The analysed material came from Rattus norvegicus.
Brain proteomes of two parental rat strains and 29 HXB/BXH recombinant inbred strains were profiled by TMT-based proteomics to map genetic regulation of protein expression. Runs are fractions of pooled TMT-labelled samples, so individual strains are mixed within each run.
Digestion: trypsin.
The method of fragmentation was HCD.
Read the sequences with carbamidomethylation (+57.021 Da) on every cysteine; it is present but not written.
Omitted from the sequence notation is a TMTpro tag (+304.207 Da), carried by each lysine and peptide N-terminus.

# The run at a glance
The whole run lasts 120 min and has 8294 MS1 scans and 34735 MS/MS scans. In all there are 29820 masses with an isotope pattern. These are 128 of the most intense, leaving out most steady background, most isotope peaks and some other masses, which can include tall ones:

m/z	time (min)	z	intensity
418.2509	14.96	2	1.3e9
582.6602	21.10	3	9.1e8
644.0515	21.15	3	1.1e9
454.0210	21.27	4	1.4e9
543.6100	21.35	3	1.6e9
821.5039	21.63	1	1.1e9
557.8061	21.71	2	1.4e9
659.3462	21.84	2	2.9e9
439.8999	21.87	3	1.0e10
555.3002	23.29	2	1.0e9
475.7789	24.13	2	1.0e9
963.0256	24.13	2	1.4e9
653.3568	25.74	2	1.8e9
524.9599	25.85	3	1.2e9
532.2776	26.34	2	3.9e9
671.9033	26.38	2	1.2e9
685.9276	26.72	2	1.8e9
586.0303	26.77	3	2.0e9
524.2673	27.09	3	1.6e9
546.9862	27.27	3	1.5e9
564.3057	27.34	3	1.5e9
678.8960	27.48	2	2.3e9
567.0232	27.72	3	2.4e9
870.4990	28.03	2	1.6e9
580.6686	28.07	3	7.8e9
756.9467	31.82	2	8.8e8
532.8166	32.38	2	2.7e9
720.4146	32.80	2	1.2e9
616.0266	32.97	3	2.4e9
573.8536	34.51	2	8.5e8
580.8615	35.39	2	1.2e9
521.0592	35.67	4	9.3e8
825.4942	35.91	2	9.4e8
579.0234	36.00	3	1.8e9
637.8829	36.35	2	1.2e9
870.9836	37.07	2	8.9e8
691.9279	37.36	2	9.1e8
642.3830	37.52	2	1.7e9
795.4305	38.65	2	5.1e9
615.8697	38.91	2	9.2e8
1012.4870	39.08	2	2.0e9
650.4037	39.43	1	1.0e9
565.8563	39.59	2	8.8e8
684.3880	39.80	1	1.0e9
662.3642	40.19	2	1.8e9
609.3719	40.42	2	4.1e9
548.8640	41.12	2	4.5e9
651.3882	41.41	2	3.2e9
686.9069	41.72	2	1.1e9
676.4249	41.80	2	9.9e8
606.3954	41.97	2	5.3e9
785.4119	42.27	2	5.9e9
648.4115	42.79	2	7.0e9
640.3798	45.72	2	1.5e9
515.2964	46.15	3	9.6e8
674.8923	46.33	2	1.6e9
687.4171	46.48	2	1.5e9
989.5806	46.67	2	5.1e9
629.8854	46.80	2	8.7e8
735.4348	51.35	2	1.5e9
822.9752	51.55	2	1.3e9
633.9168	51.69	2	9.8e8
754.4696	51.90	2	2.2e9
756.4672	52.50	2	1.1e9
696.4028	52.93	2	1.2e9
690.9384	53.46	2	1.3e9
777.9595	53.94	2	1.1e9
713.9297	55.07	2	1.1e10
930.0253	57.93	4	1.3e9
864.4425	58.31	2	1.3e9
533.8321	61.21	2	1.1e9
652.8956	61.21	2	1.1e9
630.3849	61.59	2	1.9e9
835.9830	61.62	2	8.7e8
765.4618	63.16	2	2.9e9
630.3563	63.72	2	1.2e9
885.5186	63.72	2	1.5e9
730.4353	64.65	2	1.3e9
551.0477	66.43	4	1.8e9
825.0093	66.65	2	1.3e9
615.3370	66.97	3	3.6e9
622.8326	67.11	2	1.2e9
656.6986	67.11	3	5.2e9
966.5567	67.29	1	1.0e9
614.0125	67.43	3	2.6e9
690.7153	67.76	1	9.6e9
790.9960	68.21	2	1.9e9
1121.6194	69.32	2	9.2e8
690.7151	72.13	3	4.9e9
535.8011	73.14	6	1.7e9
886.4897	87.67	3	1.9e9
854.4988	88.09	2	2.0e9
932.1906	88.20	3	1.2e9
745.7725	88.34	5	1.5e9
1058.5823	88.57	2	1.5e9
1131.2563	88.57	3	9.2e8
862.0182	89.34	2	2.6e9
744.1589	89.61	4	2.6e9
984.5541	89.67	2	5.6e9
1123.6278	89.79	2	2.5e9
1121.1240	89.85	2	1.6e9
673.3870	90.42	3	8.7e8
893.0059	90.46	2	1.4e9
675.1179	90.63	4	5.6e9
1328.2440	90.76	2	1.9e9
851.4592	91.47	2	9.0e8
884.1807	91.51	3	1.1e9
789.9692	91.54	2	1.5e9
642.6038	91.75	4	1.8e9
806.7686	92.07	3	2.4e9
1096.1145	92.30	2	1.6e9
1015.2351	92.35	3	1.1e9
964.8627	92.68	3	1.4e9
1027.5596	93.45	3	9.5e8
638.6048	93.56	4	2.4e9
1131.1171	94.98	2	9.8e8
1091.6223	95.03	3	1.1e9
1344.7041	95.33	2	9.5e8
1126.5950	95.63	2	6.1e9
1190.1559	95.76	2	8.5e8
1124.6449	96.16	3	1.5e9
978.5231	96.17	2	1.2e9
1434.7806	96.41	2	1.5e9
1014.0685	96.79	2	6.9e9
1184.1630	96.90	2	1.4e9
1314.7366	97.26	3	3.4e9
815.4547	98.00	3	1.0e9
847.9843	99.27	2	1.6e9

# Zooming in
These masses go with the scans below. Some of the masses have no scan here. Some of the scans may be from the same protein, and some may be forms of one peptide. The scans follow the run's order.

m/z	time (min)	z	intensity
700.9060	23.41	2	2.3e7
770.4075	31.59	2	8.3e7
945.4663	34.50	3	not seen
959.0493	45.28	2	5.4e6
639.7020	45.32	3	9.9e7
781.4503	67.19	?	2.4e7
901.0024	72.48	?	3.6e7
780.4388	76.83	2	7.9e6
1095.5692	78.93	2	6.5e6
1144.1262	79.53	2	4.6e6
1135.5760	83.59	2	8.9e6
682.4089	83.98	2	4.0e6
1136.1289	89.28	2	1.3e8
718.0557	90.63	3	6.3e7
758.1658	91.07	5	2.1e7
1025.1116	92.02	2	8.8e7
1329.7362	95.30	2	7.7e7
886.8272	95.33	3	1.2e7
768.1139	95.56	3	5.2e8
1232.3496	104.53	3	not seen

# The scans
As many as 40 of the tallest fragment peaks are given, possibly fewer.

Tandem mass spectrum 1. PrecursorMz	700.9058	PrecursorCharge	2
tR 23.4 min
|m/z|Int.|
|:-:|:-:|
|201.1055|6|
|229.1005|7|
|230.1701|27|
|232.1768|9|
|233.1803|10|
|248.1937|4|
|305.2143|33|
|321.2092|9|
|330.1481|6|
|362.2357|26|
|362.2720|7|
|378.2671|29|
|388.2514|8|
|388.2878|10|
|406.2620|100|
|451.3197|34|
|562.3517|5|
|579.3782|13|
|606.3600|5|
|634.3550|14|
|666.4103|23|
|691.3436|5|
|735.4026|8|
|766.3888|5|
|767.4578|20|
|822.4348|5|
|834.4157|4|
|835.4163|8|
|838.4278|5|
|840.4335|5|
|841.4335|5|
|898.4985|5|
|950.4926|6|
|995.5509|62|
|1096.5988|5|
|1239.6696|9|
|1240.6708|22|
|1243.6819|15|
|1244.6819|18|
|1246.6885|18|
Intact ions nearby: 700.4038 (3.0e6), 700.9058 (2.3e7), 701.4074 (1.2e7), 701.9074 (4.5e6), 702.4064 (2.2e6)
Peptide candidates:
1. TPMTSQK: confident
Source protein: Hydroxyacyl-coenzyme A dehydrogenase, mitochondrial (Hadh, Q9WVK7)
Peak assignments: 201.1055 PM-CO internal | 229.1005 PM internal | 305.2143 intact tag | 330.1481 PMT internal | 378.2671 a(1) | 406.2620 b(1) | 451.3197 y(1) | 562.3517 y(2)-NH3 | 579.3782 y(2) | 606.3600 a(3) | 634.3550 b(3) | 666.4103 y(3) | 735.4026 b(4) | 767.4578 y(4) | 822.4348 b(5) | 898.4985 y(5) | 950.4926 b(6) | 995.5509 y(6)

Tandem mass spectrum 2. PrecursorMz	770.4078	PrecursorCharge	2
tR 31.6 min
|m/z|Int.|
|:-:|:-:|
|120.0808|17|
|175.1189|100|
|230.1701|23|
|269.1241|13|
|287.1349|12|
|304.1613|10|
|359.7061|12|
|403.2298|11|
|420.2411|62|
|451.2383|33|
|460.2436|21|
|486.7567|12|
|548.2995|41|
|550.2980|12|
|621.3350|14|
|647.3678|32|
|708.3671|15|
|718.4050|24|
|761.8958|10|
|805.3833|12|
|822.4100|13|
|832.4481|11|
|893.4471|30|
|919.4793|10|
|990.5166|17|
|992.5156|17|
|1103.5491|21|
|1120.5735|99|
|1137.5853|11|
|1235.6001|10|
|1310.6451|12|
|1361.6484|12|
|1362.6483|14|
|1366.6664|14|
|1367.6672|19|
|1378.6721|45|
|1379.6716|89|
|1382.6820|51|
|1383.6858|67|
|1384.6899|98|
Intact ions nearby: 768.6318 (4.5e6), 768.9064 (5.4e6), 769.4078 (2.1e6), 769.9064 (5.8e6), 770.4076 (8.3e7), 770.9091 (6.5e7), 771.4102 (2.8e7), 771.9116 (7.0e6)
Peptide candidates:
1. DQVANSAFVER: confident
Source protein: Heat shock protein HSP 90-alpha (Hsp90aa1, P82995)
Peak assignments: 120.0808 immonium F | 175.1189 y(1) | 287.1349 y(2)-NH3 | 304.1613 y(2) | 403.2298 y(3) | 420.2411 b(1) | 548.2995 b(2) | 550.2980 y(4) | 621.3350 y(5) | 647.3678 b(3) | 708.3671 y(6) | 718.4050 b(4) | 761.8958 parent-NH3^2 | 805.3833 y(7)-NH3 | 822.4100 y(7) | 832.4481 b(5) | 893.4471 y(8) | 919.4793 b(6) | 990.5166 b(7) | 992.5156 y(9) | 1103.5491 y(10)-NH3 | 1120.5735 y(10) | 1137.5853 b(8)

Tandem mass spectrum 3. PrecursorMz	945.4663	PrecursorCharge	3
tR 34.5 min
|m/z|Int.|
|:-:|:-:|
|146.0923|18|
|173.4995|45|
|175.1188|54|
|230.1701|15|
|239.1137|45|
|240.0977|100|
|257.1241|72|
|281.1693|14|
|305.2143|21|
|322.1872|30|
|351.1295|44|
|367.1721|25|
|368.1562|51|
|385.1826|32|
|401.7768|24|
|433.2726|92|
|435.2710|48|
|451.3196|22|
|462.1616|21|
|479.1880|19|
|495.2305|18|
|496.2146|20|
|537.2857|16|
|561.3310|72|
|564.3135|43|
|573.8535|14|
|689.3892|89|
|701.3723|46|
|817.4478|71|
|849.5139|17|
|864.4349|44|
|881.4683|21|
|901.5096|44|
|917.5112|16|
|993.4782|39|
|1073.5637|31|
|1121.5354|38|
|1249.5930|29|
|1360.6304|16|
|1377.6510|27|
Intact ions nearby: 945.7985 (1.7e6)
Peptide candidates:
1. QQQQQQQQQQQQEYHELFR: confident
Source protein: Serine/threonine-protein kinase SIK3 (Sik3, M0RD40)
Peak assignments: 175.1188 y(1) | 257.1241 QQ internal | 305.2143 intact tag | 322.1872 y(2) | 385.1826 QQQ internal | 433.2726 b(1) | 435.2710 y(3) | 561.3310 b(2) | 564.3135 y(4) | 689.3892 b(3) | 701.3723 y(5) | 817.4478 b(4) | 864.4349 y(6) | 993.4782 y(7) | 1073.5637 b(6) | 1121.5354 y(8) | 1249.5930 y(9) | 1360.6304 y(10)-NH3 | 1377.6510 y(10)

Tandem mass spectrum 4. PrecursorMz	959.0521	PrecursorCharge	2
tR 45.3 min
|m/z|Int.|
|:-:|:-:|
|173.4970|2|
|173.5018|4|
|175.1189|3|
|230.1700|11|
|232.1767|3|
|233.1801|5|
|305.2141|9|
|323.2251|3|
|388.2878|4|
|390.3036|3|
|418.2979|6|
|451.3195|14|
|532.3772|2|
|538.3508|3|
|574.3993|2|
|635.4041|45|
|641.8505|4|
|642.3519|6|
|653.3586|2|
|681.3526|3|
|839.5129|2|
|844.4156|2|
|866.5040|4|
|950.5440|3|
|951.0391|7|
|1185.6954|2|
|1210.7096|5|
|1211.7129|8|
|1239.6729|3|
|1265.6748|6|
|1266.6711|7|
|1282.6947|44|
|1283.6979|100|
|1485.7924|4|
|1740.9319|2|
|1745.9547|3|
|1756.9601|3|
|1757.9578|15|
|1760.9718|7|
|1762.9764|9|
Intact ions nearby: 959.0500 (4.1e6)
Peptide candidates:
1. IRYESLTDPSK: confident
Source protein: Heat shock protein HSP 90-alpha (Hsp90aa1, P82995) (or a close relative)
Peak assignments: 305.2141 intact tag | 390.3036 a(1) | 418.2979 b(1) | 451.3195 y(1) | 538.3508 y(2) | 574.3993 b(2) | 635.4041 y(3) | 641.8505 b(8)^2 | 866.5040 b(4) | 950.5440 parent-NH3^2 | 951.0391 parent-NH3^2+i | 1265.6748 b(8)-NH3 | 1266.6711 b(8)-NH3+i | 1282.6947 b(8)

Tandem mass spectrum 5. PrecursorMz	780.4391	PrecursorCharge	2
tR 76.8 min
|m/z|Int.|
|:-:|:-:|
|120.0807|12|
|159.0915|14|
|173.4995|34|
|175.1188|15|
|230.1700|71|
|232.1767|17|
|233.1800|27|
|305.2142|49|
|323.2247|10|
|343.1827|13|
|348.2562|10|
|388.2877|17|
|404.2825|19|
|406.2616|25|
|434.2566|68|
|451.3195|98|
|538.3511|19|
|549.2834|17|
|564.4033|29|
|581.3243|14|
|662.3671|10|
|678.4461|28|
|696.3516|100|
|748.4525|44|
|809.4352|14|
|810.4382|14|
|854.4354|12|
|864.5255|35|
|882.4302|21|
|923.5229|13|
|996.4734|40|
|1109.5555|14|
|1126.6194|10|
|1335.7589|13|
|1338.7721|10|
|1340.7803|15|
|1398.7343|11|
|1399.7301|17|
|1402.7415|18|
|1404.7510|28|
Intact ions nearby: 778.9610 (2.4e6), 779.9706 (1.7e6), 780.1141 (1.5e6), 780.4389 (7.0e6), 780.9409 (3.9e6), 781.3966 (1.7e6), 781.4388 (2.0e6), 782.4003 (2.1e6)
Peptide candidates:
1. EFDWNLK: confident
Source protein: YTH domain-containing family protein (Ythdf1, F7F2Q6)
Peak assignments: 120.0807 immonium F | 159.0915 immonium W | 305.2142 intact tag | 406.2616 a(1) | 434.2566 b(1) | 451.3195 y(1) | 564.4033 y(2) | 581.3243 b(2) | 678.4461 y(3) | 696.3516 b(3) | 854.4354 a(4) | 864.5255 y(4) | 882.4302 b(4) | 996.4734 b(5) | 1109.5555 b(6) | 1126.6194 y(6)

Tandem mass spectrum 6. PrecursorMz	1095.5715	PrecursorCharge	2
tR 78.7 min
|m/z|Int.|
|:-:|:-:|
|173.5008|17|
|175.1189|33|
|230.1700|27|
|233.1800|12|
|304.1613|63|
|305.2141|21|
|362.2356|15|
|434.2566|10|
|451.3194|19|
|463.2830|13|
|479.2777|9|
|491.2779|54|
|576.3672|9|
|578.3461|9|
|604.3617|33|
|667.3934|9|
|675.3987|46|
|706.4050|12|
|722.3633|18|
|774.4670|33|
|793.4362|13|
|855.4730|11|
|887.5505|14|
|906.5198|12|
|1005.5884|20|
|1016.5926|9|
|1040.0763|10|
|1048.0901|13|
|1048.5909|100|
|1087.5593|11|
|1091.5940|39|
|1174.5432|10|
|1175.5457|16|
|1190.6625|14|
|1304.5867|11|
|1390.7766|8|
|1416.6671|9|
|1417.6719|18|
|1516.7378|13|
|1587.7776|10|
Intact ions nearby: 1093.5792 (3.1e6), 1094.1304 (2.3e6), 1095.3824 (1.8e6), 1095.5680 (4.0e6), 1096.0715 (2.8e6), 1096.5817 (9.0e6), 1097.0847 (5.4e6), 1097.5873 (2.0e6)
Peptide candidates:
1. GEIAVLEATVQNNQDER: confident
Source protein: Early endosome antigen 1 (Eea1, A0A8I6AIN6)
Peak assignments: 175.1189 y(1) | 304.1613 y(2) | 305.2141 intact tag | 362.2356 b(1) | 463.2830 a(2) | 491.2779 b(2) | 576.3672 a(3) | 604.3617 b(3) | 675.3987 b(4) | 774.4670 b(5) | 887.5505 b(6) | 1016.5926 b(7) | 1174.5432 y(10) | 1416.6671 y(12)

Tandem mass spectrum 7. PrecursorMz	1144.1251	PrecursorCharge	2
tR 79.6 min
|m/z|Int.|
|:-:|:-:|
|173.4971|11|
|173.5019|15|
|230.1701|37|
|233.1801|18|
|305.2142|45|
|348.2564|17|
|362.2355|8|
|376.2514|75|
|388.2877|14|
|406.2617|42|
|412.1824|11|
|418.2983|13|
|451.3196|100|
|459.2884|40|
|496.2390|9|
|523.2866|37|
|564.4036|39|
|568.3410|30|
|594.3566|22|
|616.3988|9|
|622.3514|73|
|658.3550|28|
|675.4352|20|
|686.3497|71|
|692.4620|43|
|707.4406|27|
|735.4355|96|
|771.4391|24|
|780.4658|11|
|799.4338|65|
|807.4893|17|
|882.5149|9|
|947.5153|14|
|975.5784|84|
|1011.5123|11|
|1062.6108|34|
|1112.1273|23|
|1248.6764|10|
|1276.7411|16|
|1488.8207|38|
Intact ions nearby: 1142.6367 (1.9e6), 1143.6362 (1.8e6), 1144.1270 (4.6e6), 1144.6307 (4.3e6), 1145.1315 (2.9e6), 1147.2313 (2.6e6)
Peptide candidates:
1. AM[Oxidation]YLPDTLSPADQLK: confident
Source protein: Mitochondrial proton/calcium exchanger protein (Letm1, Q5XIN6)
Peak assignments: 305.2142 intact tag | 348.2564 a(1) | 376.2514 b(1) | 412.1824 PADQ internal | 451.3196 y(1) | 459.2884 b(2)-CH4SO | 523.2866 b(2) | 564.4036 y(2) | 622.3514 b(3)-CH4SO | 658.3550 a(3) | 675.4352 y(3)-NH3 | 686.3497 b(3) | 692.4620 y(3) | 735.4355 b(4)-CH4SO | 771.4391 a(4) | 799.4338 b(4) | 807.4893 y(4) | 947.5153 b(6)-CH4SO | 975.5784 y(6) | 1011.5123 b(6) | 1062.6108 y(7) | 1112.1273 parent-CH4SO^2 | 1248.6764 b(9)-CH4SO | 1276.7411 y(9) | 1488.8207 y(11)

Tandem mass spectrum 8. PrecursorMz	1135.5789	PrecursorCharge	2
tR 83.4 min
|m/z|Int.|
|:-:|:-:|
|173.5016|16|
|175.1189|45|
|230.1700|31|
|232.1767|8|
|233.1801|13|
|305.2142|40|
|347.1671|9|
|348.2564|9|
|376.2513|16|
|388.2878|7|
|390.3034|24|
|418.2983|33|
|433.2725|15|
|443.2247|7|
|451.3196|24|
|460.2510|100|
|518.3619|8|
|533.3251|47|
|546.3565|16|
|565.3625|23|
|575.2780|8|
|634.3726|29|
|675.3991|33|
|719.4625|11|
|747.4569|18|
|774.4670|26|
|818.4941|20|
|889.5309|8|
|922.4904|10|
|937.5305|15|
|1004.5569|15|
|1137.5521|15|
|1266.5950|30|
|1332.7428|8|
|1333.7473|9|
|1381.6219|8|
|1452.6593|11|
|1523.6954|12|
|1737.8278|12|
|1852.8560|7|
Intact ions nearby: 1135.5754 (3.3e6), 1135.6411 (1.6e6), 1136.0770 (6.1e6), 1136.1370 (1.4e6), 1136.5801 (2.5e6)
Peptide candidates:
1. IDTIAADESFTQVDIGDR: confident
Source protein: receptor protein-tyrosine kinase (Epha4, D3ZZK3)
Peak assignments: 175.1189 y(1) | 305.2142 intact tag | 347.1671 y(3) | 390.3034 a(1) | 418.2983 b(1) | 443.2247 y(4)-NH3 | 460.2510 y(4) | 533.3251 b(2) | 575.2780 y(5) | 634.3726 b(3) | 719.4625 a(4) | 747.4569 b(4) | 818.4941 b(5) | 889.5309 b(6) | 1004.5569 b(7) | 1137.5521 y(10) | 1266.5950 y(11) | 1381.6219 y(12) | 1452.6593 y(13) | 1523.6954 y(14) | 1737.8278 y(16) | 1852.8560 y(17)

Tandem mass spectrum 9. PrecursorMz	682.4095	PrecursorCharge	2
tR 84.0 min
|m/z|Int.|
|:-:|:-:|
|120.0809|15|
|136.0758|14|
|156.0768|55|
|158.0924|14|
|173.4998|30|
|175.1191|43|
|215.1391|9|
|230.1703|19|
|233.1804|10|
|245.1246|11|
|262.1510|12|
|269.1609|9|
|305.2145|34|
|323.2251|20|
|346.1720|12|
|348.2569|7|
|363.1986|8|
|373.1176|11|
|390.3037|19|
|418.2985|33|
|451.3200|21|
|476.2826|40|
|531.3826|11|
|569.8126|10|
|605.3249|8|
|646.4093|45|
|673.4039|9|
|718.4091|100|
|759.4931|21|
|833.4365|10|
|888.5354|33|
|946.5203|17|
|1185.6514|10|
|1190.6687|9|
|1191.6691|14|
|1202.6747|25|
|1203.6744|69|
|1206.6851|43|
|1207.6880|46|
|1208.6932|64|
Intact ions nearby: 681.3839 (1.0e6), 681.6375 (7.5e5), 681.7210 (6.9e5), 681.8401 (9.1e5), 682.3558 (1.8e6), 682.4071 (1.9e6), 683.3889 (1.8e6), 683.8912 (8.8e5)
Peptide candidates:
1. LLDLELTSR: confident
Source protein: RCG41402, isoform CRA_b (rCG_41402, A6IH68)
Peak assignments: 158.0924 y(1)-NH3 | 175.1191 y(1) | 215.1391 LT internal | 245.1246 y(2)-NH3 | 262.1510 y(2) | 305.2145 intact tag | 346.1720 y(3)-NH3 | 363.1986 y(3) | 390.3037 a(1) | 418.2985 b(1) | 476.2826 y(4) | 531.3826 b(2) | 605.3249 y(5) | 646.4093 b(3) | 673.4039 parent-H2O^2 | 718.4091 y(6) | 759.4931 b(4) | 833.4365 y(7) | 888.5354 b(5) | 946.5203 y(8)

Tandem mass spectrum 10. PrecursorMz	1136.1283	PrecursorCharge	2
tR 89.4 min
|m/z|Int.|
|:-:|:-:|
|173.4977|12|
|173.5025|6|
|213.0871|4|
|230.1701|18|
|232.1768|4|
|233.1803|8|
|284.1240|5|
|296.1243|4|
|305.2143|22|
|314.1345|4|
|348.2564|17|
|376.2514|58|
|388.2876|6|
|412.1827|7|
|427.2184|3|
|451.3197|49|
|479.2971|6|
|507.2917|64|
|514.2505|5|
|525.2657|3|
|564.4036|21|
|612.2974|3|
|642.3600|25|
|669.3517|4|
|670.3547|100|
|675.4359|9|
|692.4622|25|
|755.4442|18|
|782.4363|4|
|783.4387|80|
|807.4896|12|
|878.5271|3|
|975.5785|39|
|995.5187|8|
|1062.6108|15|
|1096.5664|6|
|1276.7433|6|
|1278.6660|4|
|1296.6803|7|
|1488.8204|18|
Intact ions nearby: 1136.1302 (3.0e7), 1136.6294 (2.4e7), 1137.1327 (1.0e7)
Compared with scan 7, this peptide measures about 15.99 Da lighter. The peaks in common include scan 7's y(1), y(2), y(3), y(4), y(6), y(7), y(9) and y(11). Moved by the same mass: scan 7's b(2) to 507.2917, b(3) to 670.3547, b(4) to 783.4387, b(6) to 995.5187.
Peptide candidates:
1. AMYLPDTLSPADQLK: confident
Source protein: Mitochondrial proton/calcium exchanger protein (Letm1, Q5XIN6)
Peak assignments: 213.0871 PD internal | 284.1240 PAD internal | 296.1243 PDT-H2O internal | 305.2143 intact tag | 314.1345 PDT internal | 348.2564 a(1) | 376.2514 b(1) | 412.1827 PADQ internal | 427.2184 LPDT internal | 451.3197 y(1) | 479.2971 a(2) | 507.2917 b(2) | 514.2505 PDTLS internal | 525.2657 PADQL internal | 564.4036 y(2) | 642.3600 a(3) | 670.3547 b(3) | 675.4359 y(3)-NH3 | 692.4622 y(3) | 755.4442 a(4) | 783.4387 b(4) | 807.4896 y(4) | 878.5271 y(5) | 975.5785 y(6) | 995.5187 b(6) | 1062.6108 y(7) | 1096.5664 b(7) | 1276.7433 y(9) | 1278.6660 b(9)-H2O | 1296.6803 b(9) | 1488.8204 y(11)

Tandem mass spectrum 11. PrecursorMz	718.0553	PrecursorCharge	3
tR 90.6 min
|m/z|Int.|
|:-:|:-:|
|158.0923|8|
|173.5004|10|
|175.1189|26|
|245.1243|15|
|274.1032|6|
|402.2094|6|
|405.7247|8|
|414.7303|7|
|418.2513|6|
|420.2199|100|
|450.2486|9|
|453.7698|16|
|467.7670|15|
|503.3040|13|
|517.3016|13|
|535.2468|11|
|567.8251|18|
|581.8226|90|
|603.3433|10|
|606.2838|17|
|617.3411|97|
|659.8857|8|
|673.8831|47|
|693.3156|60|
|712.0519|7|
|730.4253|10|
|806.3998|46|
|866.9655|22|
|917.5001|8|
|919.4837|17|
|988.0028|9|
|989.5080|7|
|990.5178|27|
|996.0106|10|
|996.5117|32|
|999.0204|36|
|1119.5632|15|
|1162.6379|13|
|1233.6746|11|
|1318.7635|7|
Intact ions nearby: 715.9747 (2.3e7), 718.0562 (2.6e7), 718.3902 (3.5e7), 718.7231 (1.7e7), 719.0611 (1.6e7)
Peptide candidates:
1. DRVTSAVEALLSADSASR: confident
Source protein: Ubiquitin carboxyl-terminal hydrolase (Usp5, A6ILL7)
Peak assignments: 158.0923 y(1)-NH3 | 175.1189 y(1) | 245.1243 y(2)-NH3 | 274.1032 SAD internal | 402.2094 y(4)-H2O | 420.2199 y(4) | 467.7670 b(6)^2 | 517.3016 b(7)^2 | 535.2468 y(5) | 581.8226 b(8)^2 | 606.2838 y(6) | 617.3411 b(9)^2 | 673.8831 b(10)^2 | 693.3156 y(7) | 712.0519 parent-H2O^3 | 730.4253 b(11)^2 | 806.3998 y(8) | 866.9655 b(14)^2 | 917.5001 b(6)-NH3 | 919.4837 y(9) | 990.5178 y(10) | 1119.5632 y(11) | 1162.6379 b(8) | 1233.6746 b(9)

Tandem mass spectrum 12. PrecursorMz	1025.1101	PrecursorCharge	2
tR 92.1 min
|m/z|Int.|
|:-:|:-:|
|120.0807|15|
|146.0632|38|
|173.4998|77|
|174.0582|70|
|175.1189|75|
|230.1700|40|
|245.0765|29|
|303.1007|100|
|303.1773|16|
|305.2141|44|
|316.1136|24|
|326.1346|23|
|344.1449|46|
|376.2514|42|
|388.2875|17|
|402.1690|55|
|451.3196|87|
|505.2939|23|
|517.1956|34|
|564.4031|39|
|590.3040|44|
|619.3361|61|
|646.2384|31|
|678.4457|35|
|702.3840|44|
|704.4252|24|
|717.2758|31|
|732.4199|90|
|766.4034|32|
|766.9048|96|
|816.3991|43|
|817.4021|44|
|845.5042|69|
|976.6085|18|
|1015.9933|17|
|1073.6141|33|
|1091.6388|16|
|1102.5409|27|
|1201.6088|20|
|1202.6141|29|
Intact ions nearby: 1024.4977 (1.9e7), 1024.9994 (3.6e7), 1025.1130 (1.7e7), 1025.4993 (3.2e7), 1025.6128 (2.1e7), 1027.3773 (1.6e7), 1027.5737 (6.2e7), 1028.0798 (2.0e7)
Peptide candidates:
1. AENLLLDANLNIK: confident
Source protein: Serine/threonine-protein kinase SIK3 (Sik3, M0RD40)
Peak assignments: 305.2141 intact tag | 376.2514 b(1) | 451.3196 y(1) | 505.2939 b(2) | 564.4031 y(2) | 619.3361 b(3) | 678.4457 y(3) | 704.4252 a(4) | 732.4199 b(4) | 845.5042 b(5) | 976.6085 y(6) | 1073.6141 b(7) | 1091.6388 y(7)

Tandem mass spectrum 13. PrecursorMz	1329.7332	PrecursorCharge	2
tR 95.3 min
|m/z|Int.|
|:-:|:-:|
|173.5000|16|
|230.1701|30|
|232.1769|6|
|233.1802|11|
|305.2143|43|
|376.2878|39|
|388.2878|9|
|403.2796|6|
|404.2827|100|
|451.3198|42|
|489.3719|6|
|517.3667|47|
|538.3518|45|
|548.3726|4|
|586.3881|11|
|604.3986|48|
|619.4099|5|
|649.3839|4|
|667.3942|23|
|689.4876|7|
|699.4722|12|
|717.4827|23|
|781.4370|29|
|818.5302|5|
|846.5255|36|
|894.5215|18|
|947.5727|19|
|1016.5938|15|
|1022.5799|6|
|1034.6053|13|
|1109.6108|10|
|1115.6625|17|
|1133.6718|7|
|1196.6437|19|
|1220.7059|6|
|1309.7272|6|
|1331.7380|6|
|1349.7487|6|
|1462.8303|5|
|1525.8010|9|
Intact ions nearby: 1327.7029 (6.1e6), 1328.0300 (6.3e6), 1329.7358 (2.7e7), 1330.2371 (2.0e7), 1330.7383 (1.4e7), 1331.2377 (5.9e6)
Peptide candidates:
1. VLSLETSVSELSSQLNESK: confident
Source protein: Early endosome antigen 1 (Eea1, A0A8I6AIN6)
Peak assignments: 305.2143 intact tag | 376.2878 a(1) | 404.2827 b(1) | 451.3198 y(1) | 489.3719 a(2) | 517.3667 b(2) | 538.3518 y(2) | 586.3881 b(3)-H2O | 604.3986 b(3) | 649.3839 y(3)-H2O | 667.3942 y(3) | 689.4876 a(4) | 699.4722 b(4)-H2O | 717.4827 b(4) | 781.4370 y(4) | 818.5302 a(5) | 846.5255 b(5) | 894.5215 y(5) | 947.5727 b(6) | 1016.5938 b(7)-H2O | 1022.5799 y(6) | 1034.6053 b(7) | 1109.6108 y(7) | 1115.6625 b(8)-H2O | 1133.6718 b(8) | 1196.6437 y(8) | 1220.7059 b(9) | 1309.7272 y(9) | 1331.7380 b(10)-H2O | 1349.7487 b(10) | 1462.8303 b(11) | 1525.8010 y(11)

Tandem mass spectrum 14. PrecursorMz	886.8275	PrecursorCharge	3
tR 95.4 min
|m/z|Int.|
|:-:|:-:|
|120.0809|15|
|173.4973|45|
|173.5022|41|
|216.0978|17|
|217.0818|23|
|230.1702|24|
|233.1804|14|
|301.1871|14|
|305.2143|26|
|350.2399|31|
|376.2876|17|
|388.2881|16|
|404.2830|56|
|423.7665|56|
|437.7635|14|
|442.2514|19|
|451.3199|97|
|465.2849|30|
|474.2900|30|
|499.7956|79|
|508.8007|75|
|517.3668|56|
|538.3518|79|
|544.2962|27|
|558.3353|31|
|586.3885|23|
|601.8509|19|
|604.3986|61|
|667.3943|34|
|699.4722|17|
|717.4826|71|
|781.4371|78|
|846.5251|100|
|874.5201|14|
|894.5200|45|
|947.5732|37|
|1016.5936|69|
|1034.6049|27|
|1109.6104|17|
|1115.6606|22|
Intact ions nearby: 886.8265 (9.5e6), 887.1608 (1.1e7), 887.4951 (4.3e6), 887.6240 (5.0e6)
Same neutral mass as scan 13, in a different charge state and at about the same time. Shared peaks include scan 13's b(6), b(7), y(1), y(2), y(3), y(4), y(5) and y(7).
Peptide candidates:
1. VLSLETSVSELSSQLNESK: confident
Source protein: Early endosome antigen 1 (Eea1, A0A8I6AIN6)
Peak assignments: 216.0978 SQ internal | 217.0818 SE internal | 305.2143 intact tag | 376.2876 a(1) | 404.2830 b(1) | 451.3199 y(1) | 517.3668 b(2) | 538.3518 y(2) | 586.3885 b(3)-H2O | 604.3986 b(3) | 667.3943 y(3) | 699.4722 b(4)-H2O | 717.4826 b(4) | 781.4371 y(4) | 846.5251 b(5) | 894.5200 y(5) | 947.5732 b(6) | 1016.5936 b(7)-H2O | 1034.6049 b(7) | 1109.6104 y(7) | 1115.6606 b(8)-H2O

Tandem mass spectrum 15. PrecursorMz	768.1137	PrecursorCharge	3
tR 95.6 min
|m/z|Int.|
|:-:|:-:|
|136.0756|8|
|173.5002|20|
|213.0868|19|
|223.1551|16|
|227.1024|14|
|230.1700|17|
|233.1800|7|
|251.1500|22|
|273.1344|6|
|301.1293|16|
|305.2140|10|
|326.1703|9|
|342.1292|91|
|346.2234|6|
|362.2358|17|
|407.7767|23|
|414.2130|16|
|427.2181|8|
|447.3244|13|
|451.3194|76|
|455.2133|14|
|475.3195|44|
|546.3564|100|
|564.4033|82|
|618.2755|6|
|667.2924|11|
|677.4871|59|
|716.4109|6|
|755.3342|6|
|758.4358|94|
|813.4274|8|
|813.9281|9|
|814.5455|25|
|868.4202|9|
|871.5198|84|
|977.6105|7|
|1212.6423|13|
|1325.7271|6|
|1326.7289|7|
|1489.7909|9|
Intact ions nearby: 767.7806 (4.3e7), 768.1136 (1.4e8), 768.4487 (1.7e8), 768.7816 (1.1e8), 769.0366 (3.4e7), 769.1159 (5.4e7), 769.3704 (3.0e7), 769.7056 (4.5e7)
Peptide candidates:
1. GLAPDLPEDLYHLIK: confident
Source protein: Small ribosomal subunit protein uS15 (Rps13, P62278)
Peak assignments: 136.0756 immonium Y | 213.0868 PD internal | 223.1551 HL-CO internal | 227.1024 PE internal | 251.1500 HL internal | 273.1344 YH-CO internal | 301.1293 YH internal | 305.2140 intact tag | 326.1703 PDL internal | 342.1292 PED internal | 362.2358 b(1) | 407.7767 y(4)^2 | 414.2130 LYH internal | 447.3244 a(2) | 451.3194 y(1) | 455.2133 DLPE internal | 475.3195 b(2) | 546.3564 b(3) | 564.4033 y(2) | 618.2755 PEDLY internal | 667.2924 PDLPED internal | 677.4871 y(3) | 716.4109 y(9)^2 | 755.3342 PEDLYH internal | 758.4358 b(5) | 813.4274 b(12)^2 | 813.9281 b(12)^2+i | 814.5455 y(4) | 871.5198 b(6) | 977.6105 y(5) | 1212.6423 b(9) | 1325.7271 b(10) | 1326.7289 b(10)+i

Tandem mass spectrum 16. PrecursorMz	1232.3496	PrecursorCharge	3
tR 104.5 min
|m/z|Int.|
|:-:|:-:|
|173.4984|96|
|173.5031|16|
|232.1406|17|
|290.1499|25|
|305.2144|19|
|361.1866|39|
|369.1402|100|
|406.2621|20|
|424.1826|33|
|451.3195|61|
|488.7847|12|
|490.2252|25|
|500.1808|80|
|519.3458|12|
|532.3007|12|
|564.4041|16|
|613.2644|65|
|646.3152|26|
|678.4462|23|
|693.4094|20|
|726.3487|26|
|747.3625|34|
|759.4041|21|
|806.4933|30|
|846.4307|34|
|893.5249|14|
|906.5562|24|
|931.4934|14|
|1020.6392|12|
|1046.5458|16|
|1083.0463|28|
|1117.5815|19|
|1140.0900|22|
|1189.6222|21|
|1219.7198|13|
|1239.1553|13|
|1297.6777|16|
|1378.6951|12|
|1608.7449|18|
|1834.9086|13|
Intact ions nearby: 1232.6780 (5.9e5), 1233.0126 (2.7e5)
Peptide candidates:
1. TLSSLSTSTDAASVVHSTDLVVEAIVENLK: probable
Source protein: Hydroxyacyl-coenzyme A dehydrogenase, mitochondrial (Hadh, Q9WVK7)
Peak assignments: 305.2144 intact tag | 406.2621 b(1) | 451.3195 y(1) | 519.3458 b(2) | 564.4041 y(2) | 678.4462 y(3) | 693.4094 b(4) | 806.4933 b(5) | 893.5249 b(6) | 906.5562 y(5) | 931.4934 b(16)^2 | 1083.0463 b(19)^2 | 1219.7198 y(8) | 1297.6777 b(10)

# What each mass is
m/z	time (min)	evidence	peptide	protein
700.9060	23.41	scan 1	TPMTSQK	Hadh
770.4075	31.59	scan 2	DQVANSAFVER	Hsp90aa1
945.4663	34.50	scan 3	QQQQQQQQQQQQEYHELFR	Sik3
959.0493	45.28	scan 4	IRYESLTDPSK	Hsp90aa1 (or a close relative)
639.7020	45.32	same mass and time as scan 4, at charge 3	IRYESLTDPSK	Hsp90aa1 (or a close relative)
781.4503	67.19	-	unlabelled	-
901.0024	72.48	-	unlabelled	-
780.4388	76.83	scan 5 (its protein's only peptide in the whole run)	EFDWNLK	Ythdf1 (rests on one peptide)
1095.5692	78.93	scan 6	GEIAVLEATVQNNQDER	Eea1
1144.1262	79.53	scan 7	AM[Oxidation]YLPDTLSPADQLK	Letm1
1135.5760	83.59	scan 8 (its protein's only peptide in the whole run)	IDTIAADESFTQVDIGDR	Epha4 (rests on one peptide)
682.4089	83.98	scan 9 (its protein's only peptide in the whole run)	LLDLELTSR	RCG41402, isoform CRA_b (A6IH68) (rests on one peptide)
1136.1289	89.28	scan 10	AMYLPDTLSPADQLK	Letm1
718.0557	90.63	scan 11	DRVTSAVEALLSADSASR	Usp5
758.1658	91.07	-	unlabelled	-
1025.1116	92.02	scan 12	AENLLLDANLNIK	Sik3
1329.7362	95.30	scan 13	VLSLETSVSELSSQLNESK	Eea1
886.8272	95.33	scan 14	VLSLETSVSELSSQLNESK	Eea1
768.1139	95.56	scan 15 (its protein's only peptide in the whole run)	GLAPDLPEDLYHLIK	Rps13 (rests on one peptide)
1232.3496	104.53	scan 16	TLSSLSTSTDAASVVHSTDLVVEAIVENLK	Hadh

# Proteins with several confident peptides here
- Scans 1 and 16: 2 peptides of Hydroxyacyl-coenzyme A dehydrogenase, mitochondrial (Hadh, Q9WVK7). These scans cover residues 96-125 and 186-192 of its 314 residues.
- Scans 2 and 4: 2 peptides of Heat shock protein HSP 90-alpha (Hsp90aa1, P82995). These scans cover residues 59-69 and 501-511 of its 733 residues. 1 of the peptides could also come from a close relative.
- Scans 3 and 12: 2 peptides of Serine/threonine-protein kinase SIK3 (Sik3, M0RD40). These scans cover residues 191-203 and 1051-1069 of its 1369 residues.
- Scans 6, 13 and 14: 2 peptides of Early endosome antigen 1 (Eea1, A0A8I6AIN6). These scans cover residues 763-781 and 1423-1439 of its 1558 residues.